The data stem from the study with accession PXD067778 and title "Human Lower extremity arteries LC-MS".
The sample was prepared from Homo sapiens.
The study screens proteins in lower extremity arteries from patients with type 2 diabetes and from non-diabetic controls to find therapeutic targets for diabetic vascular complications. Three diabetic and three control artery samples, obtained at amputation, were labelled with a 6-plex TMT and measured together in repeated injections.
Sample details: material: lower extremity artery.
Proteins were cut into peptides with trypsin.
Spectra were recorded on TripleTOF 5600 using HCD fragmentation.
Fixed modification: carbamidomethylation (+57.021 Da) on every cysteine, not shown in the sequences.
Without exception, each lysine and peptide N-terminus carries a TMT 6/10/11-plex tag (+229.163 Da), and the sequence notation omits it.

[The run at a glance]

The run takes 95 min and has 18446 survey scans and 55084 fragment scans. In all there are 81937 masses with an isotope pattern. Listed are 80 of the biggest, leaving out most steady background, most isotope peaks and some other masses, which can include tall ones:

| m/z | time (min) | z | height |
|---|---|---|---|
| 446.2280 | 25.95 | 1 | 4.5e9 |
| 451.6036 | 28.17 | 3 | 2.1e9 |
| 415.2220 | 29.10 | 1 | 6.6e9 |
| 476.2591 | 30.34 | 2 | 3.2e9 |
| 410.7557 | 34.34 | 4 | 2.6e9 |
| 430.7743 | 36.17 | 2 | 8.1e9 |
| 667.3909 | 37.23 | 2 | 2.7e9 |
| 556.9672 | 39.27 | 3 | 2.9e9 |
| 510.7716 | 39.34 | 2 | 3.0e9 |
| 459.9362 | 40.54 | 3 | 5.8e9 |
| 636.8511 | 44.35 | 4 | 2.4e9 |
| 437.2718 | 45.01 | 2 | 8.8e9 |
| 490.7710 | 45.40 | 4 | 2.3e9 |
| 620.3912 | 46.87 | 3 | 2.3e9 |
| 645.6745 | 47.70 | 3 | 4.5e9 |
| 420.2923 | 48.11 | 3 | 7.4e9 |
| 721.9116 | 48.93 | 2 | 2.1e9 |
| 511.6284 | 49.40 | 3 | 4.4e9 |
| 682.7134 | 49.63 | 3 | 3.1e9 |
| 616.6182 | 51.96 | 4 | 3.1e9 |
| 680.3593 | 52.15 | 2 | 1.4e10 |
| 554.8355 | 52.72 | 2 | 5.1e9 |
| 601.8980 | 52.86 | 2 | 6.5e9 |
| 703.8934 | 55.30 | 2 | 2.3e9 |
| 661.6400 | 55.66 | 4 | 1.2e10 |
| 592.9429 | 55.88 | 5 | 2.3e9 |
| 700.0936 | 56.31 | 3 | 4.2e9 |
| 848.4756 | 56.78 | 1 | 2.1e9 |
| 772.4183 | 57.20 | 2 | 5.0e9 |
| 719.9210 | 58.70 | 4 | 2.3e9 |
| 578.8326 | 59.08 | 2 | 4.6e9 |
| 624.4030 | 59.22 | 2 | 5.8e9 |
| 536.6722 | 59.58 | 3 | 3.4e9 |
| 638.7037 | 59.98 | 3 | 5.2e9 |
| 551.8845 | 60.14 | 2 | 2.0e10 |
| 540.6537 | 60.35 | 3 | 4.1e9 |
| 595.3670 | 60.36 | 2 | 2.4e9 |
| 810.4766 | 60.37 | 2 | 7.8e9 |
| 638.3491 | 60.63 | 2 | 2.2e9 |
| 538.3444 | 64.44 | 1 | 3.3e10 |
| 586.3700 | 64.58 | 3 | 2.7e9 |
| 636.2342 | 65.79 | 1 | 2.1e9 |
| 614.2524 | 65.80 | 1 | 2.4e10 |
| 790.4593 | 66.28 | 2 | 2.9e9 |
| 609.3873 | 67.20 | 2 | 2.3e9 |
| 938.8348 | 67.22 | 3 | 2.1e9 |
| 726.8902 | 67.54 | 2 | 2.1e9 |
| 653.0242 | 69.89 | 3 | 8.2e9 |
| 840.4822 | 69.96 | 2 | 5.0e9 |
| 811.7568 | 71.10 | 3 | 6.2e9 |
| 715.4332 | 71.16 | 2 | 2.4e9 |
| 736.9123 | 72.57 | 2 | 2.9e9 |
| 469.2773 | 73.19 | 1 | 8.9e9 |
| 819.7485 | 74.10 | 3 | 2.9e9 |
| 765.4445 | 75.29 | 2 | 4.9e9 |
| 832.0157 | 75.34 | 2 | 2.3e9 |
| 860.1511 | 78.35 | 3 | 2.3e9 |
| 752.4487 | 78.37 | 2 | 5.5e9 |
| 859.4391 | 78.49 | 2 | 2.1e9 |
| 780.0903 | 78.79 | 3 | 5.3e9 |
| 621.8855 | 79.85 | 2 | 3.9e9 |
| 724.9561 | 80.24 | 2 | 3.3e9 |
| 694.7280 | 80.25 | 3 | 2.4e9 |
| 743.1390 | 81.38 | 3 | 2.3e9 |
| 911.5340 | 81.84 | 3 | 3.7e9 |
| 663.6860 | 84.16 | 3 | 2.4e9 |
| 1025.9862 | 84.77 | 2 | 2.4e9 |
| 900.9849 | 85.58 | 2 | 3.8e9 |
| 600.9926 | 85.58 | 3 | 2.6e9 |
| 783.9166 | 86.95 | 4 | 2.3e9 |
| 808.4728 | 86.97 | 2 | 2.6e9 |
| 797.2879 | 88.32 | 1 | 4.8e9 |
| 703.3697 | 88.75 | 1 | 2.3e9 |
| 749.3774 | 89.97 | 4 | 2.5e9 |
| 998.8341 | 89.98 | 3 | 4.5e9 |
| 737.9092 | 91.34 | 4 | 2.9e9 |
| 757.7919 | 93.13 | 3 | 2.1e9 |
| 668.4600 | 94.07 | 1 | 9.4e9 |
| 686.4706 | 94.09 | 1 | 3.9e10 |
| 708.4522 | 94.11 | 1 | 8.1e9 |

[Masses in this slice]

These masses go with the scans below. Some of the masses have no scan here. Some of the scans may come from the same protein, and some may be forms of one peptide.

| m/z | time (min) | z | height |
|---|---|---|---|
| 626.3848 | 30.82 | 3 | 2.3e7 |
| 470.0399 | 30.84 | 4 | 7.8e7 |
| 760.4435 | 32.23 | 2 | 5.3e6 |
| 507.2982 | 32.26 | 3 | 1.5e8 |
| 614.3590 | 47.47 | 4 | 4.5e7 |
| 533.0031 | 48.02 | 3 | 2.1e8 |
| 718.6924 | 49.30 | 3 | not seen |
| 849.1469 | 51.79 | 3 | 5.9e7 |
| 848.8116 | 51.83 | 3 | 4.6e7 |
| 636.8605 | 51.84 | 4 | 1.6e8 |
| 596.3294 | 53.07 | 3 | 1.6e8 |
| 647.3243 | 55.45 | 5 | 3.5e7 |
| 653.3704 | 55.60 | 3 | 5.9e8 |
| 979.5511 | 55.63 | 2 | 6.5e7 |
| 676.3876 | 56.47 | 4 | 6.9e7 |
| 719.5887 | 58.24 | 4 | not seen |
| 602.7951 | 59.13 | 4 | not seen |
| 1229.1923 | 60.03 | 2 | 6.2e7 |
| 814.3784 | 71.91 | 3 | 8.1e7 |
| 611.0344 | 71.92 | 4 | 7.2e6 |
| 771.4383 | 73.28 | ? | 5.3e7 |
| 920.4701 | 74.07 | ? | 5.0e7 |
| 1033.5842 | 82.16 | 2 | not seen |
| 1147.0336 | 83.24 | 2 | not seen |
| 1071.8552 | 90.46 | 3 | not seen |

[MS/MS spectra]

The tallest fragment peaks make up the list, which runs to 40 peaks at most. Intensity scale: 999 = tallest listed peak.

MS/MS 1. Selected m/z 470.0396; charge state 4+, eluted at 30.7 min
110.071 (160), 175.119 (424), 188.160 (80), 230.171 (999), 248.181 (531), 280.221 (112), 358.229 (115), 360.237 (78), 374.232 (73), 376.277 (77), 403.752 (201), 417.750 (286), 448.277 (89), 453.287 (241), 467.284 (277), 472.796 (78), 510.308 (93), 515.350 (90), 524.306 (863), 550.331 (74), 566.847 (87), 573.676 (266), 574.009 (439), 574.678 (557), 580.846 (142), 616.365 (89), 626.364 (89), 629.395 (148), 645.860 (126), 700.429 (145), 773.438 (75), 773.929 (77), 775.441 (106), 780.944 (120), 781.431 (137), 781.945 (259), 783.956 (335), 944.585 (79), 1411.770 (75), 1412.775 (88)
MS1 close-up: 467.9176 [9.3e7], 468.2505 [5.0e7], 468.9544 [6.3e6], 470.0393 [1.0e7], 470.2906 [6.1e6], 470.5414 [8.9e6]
Fragment ions: y1 (175.119); y6 (944.585); y6^2 (472.796); y9^2 (645.860); b2^2 (374.232); b3^2 (417.750); b4^2 (467.284); b5^2 (524.306); b6^2 (580.846); b7^2 (616.365); y2-NH3 (515.350); y3-NH3 (629.395); y4-NH3 (700.429); cleaved tag (230.171)
Proposed sequence: KCSVNLANKR (prob. 99%)
From: Isoform 5 of Four and a half LIM domains protein 1 (FHL1, Q13642-5) (or a close relative)

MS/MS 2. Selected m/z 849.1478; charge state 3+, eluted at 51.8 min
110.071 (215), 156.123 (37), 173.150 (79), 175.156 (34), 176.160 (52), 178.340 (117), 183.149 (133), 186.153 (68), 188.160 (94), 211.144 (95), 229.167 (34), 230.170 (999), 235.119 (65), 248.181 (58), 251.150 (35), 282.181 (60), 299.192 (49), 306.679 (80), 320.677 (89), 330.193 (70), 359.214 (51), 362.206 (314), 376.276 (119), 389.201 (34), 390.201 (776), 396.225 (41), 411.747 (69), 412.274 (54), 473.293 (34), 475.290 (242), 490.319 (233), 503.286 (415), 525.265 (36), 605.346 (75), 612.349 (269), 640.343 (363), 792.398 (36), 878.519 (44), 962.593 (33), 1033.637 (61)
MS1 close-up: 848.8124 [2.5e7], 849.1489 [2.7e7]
Fragment ions: y1 (376.276); y2 (490.319); y3 (605.346); y5 (1033.637); b1 (390.201); b2 (503.286); b3 (640.343); b3^2 (320.677); y2-NH3 (473.293); a1 (362.206); a2 (475.290); a3 (612.349); internal PL-CO (183.149); internal PL (211.144); internal HP (235.119); internal LH (251.150); internal PLA (282.181); internal PLAN (396.225); internal PLANE (525.265); H immonium (110.071); cleaved tag (230.170)
Proposed sequence: CLHPLANETFVAKDNK selected as M+1 (prob. 98%)
From: Isoform 5 of Four and a half LIM domains protein 1 (FHL1, Q13642-5) (or a close relative)

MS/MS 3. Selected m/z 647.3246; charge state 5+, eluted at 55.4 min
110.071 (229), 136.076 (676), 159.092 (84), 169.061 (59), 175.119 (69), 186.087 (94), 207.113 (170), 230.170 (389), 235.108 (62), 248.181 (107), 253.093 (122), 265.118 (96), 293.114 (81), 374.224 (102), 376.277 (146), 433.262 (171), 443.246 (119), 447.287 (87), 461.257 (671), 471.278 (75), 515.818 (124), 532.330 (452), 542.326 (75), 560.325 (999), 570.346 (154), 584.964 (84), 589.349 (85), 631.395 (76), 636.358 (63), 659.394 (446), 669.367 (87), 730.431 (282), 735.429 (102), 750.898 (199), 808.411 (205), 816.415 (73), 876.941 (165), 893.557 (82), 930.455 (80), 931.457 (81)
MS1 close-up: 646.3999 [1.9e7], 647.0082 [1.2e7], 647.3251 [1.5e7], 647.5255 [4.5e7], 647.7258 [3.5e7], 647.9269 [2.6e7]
Fragment ions: y1 (376.277); y3^2 (447.287); y4^2 (515.818); y5^2 (589.349); y6^2 (669.367); y7^2 (750.898); y8^2 (808.411); y9^2 (876.941); y9^3 (584.964); b2 (374.224); b3 (461.257); b4 (560.325); b5 (659.394); b6 (730.431); b3-H2O (443.246); a3 (433.262); a4 (532.330); a5 (631.395); internal GQ (186.087); internal AY-CO (207.113); internal AY (235.108); internal HD (253.093); internal YE-CO (265.118); internal YE (293.114); H immonium (110.071); Y immonium (136.076); W immonium (159.092); cleaved tag (230.170)
Proposed sequence: GSSVVAYEGQSWHDYCFHCKK (prob. 99%)
From: Isoform 5 of Four and a half LIM domains protein 1 (FHL1, Q13642-5) (or a close relative)

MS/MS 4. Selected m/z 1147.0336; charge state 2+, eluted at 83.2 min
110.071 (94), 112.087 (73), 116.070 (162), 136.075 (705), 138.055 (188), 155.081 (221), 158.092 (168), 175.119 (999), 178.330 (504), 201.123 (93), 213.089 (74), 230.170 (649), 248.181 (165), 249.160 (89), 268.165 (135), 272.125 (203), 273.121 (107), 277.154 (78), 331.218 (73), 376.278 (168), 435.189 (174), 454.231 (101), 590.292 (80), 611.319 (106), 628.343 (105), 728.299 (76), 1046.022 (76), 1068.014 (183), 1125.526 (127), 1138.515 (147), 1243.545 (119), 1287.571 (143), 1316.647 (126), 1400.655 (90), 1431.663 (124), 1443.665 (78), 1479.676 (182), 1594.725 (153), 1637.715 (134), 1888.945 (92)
Fragment ions: none
Proposed sequence: no confident match

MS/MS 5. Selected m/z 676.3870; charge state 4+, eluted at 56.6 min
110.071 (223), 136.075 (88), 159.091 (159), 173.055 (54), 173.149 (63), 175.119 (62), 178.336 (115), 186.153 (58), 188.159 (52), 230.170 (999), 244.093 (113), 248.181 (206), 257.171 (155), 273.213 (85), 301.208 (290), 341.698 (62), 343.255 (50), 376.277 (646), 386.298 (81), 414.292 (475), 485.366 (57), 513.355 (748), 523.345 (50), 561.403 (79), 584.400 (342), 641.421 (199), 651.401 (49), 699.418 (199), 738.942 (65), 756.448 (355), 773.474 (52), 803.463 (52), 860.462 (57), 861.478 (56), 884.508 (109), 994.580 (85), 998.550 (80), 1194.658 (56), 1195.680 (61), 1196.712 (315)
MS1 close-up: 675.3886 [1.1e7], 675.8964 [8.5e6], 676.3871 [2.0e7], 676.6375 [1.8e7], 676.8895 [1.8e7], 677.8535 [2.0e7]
Fragment ions: y1 (376.277); y2^2 (257.171); y3 (699.418); y8^2 (738.942); y9^2 (803.463); b1 (301.208); b2 (414.292); b4 (584.400); b5 (641.421); b6 (756.448); b7 (884.508); b8 (998.550); y3-NH3^2 (341.698); a1 (273.213); a2 (386.298); a3 (485.366); internal GD (173.055); internal DQ (244.093); H immonium (110.071); Y immonium (136.075); W immonium (159.091); cleaved tag (230.170)
Proposed sequence: AIVAGDQNVEYKGTVWHK (prob. 99%)
From: Isoform 5 of Four and a half LIM domains protein 1 (FHL1, Q13642-5) (or a close relative)

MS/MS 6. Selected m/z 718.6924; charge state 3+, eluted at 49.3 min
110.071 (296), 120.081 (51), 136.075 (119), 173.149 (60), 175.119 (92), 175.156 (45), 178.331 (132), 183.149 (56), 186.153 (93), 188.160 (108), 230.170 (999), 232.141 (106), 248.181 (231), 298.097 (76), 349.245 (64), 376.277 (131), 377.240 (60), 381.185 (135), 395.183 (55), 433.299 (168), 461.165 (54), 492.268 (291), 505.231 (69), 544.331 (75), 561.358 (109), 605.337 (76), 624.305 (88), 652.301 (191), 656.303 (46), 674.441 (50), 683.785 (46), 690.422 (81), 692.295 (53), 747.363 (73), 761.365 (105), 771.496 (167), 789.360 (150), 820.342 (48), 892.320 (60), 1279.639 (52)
Fragment ions: y1 (376.277); y2 (433.299); y3 (561.358); y4 (674.441); y5 (771.496); b1 (377.240); b2 (492.268); b3 (652.301); b4 (789.360); b4^2 (395.183); b8^2 (692.295); y3-NH3 (544.331); b8-NH3^2 (683.785); a1 (349.245); a3 (624.305); a4 (761.365); internal CH (298.097); internal CHY (461.165); H immonium (110.071); F immonium (120.081); Y immonium (136.075); cleaved tag (230.170)
Proposed sequence: FDCHYCRDPLQGK (prob. 99%)
From: Isoform 5 of Four and a half LIM domains protein 1 (FHL1, Q13642-5) (or a close relative)

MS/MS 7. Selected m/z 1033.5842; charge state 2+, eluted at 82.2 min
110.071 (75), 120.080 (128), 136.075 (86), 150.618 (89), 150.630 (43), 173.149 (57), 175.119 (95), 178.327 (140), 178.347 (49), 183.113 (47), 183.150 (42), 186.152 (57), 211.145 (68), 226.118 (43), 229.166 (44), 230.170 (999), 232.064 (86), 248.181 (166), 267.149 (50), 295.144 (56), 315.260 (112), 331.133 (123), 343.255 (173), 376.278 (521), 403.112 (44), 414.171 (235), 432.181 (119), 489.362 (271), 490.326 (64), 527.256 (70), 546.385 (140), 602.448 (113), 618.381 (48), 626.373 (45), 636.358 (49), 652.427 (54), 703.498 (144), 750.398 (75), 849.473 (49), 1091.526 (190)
Fragment ions: y1 (376.278); y2 (489.362); y3 (652.427); b1 (343.255); b2 (490.326); b3 (618.381); b7 (1091.526); a1 (315.260); F immonium (120.080); Y immonium (136.075); cleaved tag (230.170)
Proposed sequence: LFQEDNDIPLYLK (prob. 99%)
From: Cytochrome c oxidase subunit 7A1, mitochondrial (COX7A1, P24310)

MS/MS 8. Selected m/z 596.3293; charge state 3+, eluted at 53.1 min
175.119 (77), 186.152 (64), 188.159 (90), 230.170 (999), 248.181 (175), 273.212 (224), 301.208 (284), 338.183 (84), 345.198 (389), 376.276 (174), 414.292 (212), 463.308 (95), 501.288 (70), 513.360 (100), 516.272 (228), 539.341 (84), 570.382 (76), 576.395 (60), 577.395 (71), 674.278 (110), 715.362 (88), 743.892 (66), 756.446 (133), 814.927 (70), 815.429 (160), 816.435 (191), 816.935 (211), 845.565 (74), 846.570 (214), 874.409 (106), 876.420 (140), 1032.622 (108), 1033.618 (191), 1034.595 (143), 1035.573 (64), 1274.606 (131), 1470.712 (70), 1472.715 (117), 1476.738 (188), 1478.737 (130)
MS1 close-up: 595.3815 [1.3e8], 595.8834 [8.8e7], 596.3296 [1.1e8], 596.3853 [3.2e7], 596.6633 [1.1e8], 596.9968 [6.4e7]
Fragment ions: none
Proposed sequence: not identified

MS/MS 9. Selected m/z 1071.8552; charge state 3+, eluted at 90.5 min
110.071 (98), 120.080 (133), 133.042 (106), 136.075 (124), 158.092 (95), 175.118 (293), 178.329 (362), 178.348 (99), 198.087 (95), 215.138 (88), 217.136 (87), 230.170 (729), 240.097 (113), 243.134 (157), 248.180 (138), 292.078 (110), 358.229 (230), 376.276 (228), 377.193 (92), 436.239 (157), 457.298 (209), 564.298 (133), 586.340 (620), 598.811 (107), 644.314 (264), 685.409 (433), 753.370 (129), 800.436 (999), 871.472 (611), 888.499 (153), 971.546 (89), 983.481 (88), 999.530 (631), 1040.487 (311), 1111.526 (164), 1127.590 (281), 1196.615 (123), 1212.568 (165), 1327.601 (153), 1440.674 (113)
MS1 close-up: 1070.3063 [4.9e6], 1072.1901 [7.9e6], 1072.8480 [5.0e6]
Fragment ions: y1 (175.118); y3 (377.193); y6 (753.370); y9 (1040.487); y10 (1111.526); y11 (1212.568); y12 (1327.601); y13 (1440.674); b1 (358.229); b2 (457.298); b3 (586.340); b4 (685.409); b5 (800.436); b6 (871.472); b7 (999.530); b8 (1127.590); y1-NH3 (158.092); internal LE-CO (215.138); internal LE (243.134); internal CM (292.078); F immonium (120.080); C(cam) immonium (133.042); cleaved tag (230.170)
Proposed sequence: QVEVDAQQCMLEILDTAGTEQFTAMR (prob. 99%)
From: Ras-related protein Rap-1b (RAP1B, P61224) (or a close relative)

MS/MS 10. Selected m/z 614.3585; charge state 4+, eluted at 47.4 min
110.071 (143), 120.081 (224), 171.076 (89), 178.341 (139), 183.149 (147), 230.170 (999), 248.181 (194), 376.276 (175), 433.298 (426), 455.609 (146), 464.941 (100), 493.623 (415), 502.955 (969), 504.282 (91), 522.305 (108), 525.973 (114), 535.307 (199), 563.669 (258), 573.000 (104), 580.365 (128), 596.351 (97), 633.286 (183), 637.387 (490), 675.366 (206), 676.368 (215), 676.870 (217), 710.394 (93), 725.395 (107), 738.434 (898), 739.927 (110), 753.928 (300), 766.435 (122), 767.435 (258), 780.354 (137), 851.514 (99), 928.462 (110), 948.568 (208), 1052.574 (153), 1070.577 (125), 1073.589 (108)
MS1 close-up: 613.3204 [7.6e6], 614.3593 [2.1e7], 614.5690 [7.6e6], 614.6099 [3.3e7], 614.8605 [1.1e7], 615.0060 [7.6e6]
Fragment ions: y1 (376.276); y2 (433.298); y3 (580.365); y4 (637.387); y5 (738.434); y6 (851.514); y7 (948.568); b6^3 (464.941); b7^2 (753.928); b7^3 (502.955); b8^3 (535.307); b9^3 (573.000); F immonium (120.081); cleaved tag (230.170)
Proposed sequence: KCAGCKNPITGFGK (prob. 99%)
From: Isoform 5 of Four and a half LIM domains protein 1 (FHL1, Q13642-5) (or a close relative)

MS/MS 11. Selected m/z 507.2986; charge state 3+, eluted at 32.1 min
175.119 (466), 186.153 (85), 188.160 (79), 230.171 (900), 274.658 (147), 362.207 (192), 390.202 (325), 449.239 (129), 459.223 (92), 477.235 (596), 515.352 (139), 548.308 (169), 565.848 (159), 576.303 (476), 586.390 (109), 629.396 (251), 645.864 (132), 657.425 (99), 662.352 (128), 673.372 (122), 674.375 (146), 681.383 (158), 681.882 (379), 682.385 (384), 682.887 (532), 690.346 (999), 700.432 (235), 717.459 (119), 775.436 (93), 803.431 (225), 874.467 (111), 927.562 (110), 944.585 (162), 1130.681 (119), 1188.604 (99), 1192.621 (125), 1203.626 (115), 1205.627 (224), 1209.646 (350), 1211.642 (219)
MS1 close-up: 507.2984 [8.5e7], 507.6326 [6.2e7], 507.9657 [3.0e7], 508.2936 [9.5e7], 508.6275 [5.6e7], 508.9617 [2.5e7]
Fragment ions: y1 (175.119); y4 (717.459); y6 (944.585); y8 (1130.681); y8^2 (565.848); b1 (390.202); b2 (477.235); b3 (576.303); b4 (690.346); b5 (803.431); b6 (874.467); y2-NH3 (515.352); y3-NH3 (629.396); y4-NH3 (700.432); y6-NH3 (927.562); b2-H2O (459.223); a1 (362.207); a2 (449.239); a3 (548.308); a4 (662.352); a5 (775.436); cleaved tag (230.171)
Proposed sequence: CSVNLANKR (prob. 99%)
From: Isoform 5 of Four and a half LIM domains protein 1 (FHL1, Q13642-5) (or a close relative)

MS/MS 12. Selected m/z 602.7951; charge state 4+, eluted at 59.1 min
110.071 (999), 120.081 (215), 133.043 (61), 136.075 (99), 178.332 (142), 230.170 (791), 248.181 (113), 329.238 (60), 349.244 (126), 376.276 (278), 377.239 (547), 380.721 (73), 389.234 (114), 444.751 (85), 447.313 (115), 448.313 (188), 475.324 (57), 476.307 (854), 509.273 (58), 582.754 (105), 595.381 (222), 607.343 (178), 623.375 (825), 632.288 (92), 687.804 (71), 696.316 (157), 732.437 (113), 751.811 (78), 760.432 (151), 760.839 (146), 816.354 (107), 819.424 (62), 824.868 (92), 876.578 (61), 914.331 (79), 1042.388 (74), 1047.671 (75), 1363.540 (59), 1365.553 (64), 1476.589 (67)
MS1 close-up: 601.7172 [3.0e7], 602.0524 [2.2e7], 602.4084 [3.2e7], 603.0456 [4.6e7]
Fragment ions: y1 (376.276); y2 (447.313); y3 (607.343); y7^2 (582.754); y8^2 (632.288); y9^2 (696.316); y10^2 (760.839); y11^2 (824.868); b1 (377.239); b2 (476.307); b3 (623.375); b4 (760.432); b4^2 (380.721); b5^2 (444.751); b6^2 (509.273); y9-NH3^2 (687.804); y11-NH3^2 (816.354); a1 (349.244); a2 (448.313); a3 (595.381); a4 (732.437); H immonium (110.071); F immonium (120.081); C(cam) immonium (133.043); Y immonium (136.075); cleaved tag (230.170)
Proposed sequence: FVFHQEQVYCPDCAK, carrying a sodium ion in place of a proton (+21.982 Da) at an undetermined site (prob. 90%)
From: Isoform 5 of Four and a half LIM domains protein 1 (FHL1, Q13642-5) (or a close relative)

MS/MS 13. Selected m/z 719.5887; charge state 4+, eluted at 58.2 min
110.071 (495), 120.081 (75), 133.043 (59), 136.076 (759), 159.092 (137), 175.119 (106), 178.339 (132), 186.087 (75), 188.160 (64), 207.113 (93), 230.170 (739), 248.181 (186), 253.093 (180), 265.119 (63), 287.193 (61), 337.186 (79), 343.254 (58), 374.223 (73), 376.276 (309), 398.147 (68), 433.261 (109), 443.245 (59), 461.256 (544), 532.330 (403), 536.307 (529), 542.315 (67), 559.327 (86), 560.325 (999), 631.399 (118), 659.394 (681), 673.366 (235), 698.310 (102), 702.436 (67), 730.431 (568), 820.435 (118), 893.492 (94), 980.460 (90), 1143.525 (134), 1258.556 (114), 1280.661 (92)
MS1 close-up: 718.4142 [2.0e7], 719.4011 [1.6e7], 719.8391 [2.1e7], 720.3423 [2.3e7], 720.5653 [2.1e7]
Against scan 3, the neutral mass is about 357.26 Da lighter. Shared peaks include that scan's b2, b3, b4, b5, b6 and y1. Moved by the same mass, divided by the ion's charge: that scan's y4^2 to 337.186 (y3^2 here), y9^2 to 698.310 (y8^2 here).
Fragment ions: y1 (376.276); y2 (536.307); y3 (673.366); y3^2 (337.186); y4 (820.435); y5 (980.460); y6 (1143.525); y7 (1258.556); y8^2 (698.310); b1 (287.193); b2 (374.223); b3 (461.256); b4 (560.325); b5 (659.394); b6 (730.431); b7 (893.492); b3-H2O (443.245); b4-H2O (542.315); a3 (433.261); a4 (532.330); a5 (631.399); a6 (702.436); internal GQ (186.087); internal HD (253.093); H immonium (110.071); F immonium (120.081); C(cam) immonium (133.043); Y immonium (136.076); W immonium (159.092); cleaved tag (230.170)
Proposed sequence: GSSVVAYEGQSWHDYCFHCK (prob. 99%)
From: Isoform 5 of Four and a half LIM domains protein 1 (FHL1, Q13642-5) (or a close relative)

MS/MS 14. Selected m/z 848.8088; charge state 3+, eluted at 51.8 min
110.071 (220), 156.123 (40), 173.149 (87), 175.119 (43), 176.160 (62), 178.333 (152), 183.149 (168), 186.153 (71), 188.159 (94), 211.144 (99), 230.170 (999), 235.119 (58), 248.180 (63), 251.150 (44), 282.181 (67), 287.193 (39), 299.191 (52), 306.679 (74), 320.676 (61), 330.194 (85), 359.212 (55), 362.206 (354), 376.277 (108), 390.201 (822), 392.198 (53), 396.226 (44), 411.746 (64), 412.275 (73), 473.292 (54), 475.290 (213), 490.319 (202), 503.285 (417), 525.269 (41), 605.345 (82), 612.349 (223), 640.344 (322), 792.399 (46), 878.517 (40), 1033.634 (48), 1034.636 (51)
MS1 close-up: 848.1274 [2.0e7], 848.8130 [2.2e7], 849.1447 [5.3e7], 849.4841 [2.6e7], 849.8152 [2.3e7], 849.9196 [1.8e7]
Fragment ions: y1 (376.277); y2 (490.319); y3 (605.345); y5 (1033.634); b1 (390.201); b2 (503.285); b3 (640.344); b3^2 (320.676); y2-NH3 (473.292); a1 (362.206); a2 (475.290); a3 (612.349); internal PL-CO (183.149); internal PL (211.144); internal HP (235.119); internal LH (251.150); internal PLA (282.181); internal PLAN (396.226); internal PLANE (525.269); H immonium (110.071); cleaved tag (230.170); y5 M+1 (1034.636)
Proposed sequence: CLHPLANETFVAKDNK (prob. 90%)
From: Isoform 5 of Four and a half LIM domains protein 1 (FHL1, Q13642-5) (or a close relative)

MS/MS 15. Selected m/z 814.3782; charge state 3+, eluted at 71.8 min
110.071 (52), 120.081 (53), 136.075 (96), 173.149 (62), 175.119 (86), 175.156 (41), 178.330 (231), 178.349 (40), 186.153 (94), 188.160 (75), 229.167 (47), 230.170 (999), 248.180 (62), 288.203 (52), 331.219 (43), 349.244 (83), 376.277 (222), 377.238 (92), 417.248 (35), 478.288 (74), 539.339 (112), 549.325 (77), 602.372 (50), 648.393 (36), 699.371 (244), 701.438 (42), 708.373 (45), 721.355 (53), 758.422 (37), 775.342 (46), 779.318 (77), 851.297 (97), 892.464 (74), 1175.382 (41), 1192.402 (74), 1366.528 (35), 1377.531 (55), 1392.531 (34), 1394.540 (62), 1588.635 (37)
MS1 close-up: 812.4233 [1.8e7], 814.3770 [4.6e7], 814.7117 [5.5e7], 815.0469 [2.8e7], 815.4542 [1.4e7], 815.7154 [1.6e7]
Fragment ions: y1 (376.277); y2 (539.339); y3 (699.371); y9^2 (775.342); b1 (377.238); b2 (478.288); b3 (549.325); b4 (648.393); b6 (892.464); a1 (349.244); F immonium (120.081); Y immonium (136.075); cleaved tag (230.170)
Proposed sequence: FTAVEDQYYCVDCYK with a sodium ion in place of a proton (+21.982 Da); the site is not settled (prob. 90%)
From: Isoform 5 of Four and a half LIM domains protein 1 (FHL1, Q13642-5) (or a close relative)

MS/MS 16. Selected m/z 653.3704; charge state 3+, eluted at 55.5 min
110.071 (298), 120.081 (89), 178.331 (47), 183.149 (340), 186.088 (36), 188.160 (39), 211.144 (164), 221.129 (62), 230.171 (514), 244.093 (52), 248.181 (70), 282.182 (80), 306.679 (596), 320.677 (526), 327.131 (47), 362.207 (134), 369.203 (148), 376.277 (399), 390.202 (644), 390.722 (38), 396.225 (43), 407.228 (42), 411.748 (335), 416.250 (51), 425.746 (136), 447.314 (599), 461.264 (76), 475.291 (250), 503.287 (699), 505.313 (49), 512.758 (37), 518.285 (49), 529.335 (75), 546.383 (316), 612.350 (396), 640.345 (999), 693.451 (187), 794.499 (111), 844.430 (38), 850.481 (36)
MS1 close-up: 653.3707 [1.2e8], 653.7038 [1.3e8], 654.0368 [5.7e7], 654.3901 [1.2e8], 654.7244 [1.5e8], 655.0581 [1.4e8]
Compared with scan 14, the neutral mass is about 586.32 Da lighter. Recurring here: scan 14's b1, b2, b3, b3^2 and y1. Moved by the same mass: that scan's y5 to 447.314 (y2 here).
Fragment ions: y1 (376.277); y2 (447.314); y3 (546.383); y4 (693.451); y5 (794.499); b1 (390.202); b2 (503.287); b3 (640.345); b3^2 (320.677); b4^2 (369.203); b5 (850.481); b5^2 (425.746); b6^2 (461.264); b7^2 (518.285); a1 (362.207); a2 (475.291); a3 (612.350); internal PL-CO (183.149); internal AN (186.088); internal PL (211.144); internal NE (244.093); internal PLA (282.182); internal PLAN (396.225); H immonium (110.071); F immonium (120.081); cleaved tag (230.171)
Proposed sequence: CLHPLANETFVAK (prob. 99%)
From: Isoform 5 of Four and a half LIM domains protein 1 (FHL1, Q13642-5) (or a close relative)

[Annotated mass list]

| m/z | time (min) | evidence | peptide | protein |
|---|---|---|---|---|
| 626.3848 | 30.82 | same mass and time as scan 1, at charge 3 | KCSVNLANKR | FHL1 (or a close relative) |
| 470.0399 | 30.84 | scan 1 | KCSVNLANKR | FHL1 (or a close relative) |
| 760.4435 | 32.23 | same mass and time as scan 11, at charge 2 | CSVNLANKR | FHL1 (or a close relative) |
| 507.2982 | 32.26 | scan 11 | CSVNLANKR | FHL1 (or a close relative) |
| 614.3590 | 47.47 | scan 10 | KCAGCKNPITGFGK | FHL1 (or a close relative) |
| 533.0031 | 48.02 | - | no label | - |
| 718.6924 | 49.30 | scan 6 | FDCHYCRDPLQGK | FHL1 (or a close relative) |
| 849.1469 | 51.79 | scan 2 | CLHPLANETFVAKDNK selected as M+1 | FHL1 (or a close relative) |
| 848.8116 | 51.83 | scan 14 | CLHPLANETFVAKDNK | FHL1 (or a close relative) |
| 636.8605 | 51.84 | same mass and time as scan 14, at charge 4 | CLHPLANETFVAKDNK | FHL1 (or a close relative) |
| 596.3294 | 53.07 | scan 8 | no label | - |
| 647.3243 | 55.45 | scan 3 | GSSVVAYEGQSWHDYCFHCKK | FHL1 (or a close relative) |
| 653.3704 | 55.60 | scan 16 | CLHPLANETFVAK | FHL1 (or a close relative) |
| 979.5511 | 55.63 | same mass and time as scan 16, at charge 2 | CLHPLANETFVAK | FHL1 (or a close relative) |
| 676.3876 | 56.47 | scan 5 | AIVAGDQNVEYKGTVWHK | FHL1 (or a close relative) |
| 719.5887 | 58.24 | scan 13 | GSSVVAYEGQSWHDYCFHCK | FHL1 (or a close relative) |
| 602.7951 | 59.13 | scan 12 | FVFHQEQVYCPDCAK + a sodium ion in place of a proton (+21.982 Da) (site open) | FHL1 (or a close relative) |
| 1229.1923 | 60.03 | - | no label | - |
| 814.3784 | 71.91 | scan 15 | FTAVEDQYYCVDCYK with a sodium ion in place of a proton (+21.982 Da) (unlocalised) | FHL1 (or a close relative) |
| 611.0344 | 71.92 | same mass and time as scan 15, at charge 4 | FTAVEDQYYCVDCYK with a sodium ion in place of a proton (+21.982 Da) (unlocalised) | FHL1 (or a close relative) |
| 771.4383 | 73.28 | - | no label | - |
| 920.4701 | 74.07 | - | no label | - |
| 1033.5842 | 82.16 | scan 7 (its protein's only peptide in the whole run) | LFQEDNDIPLYLK | COX7A1 (rests on one peptide) |
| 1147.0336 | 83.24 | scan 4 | no label | - |
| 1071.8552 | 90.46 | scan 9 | QVEVDAQQCMLEILDTAGTEQFTAMR | RAP1B (or a close relative) |

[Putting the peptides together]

- Scans 1, 2, 3, 5, 6, 10, 11, 12, 13, 14, 15 and 16: 11 peptides of Isoform 5 of Four and a half LIM domains protein 1 (FHL1, Q13642-5). These scans cover residues 21-33, 87-102, 123-140, 216-230 and 236-294 of its 296 residues. Each could also come from a close relative.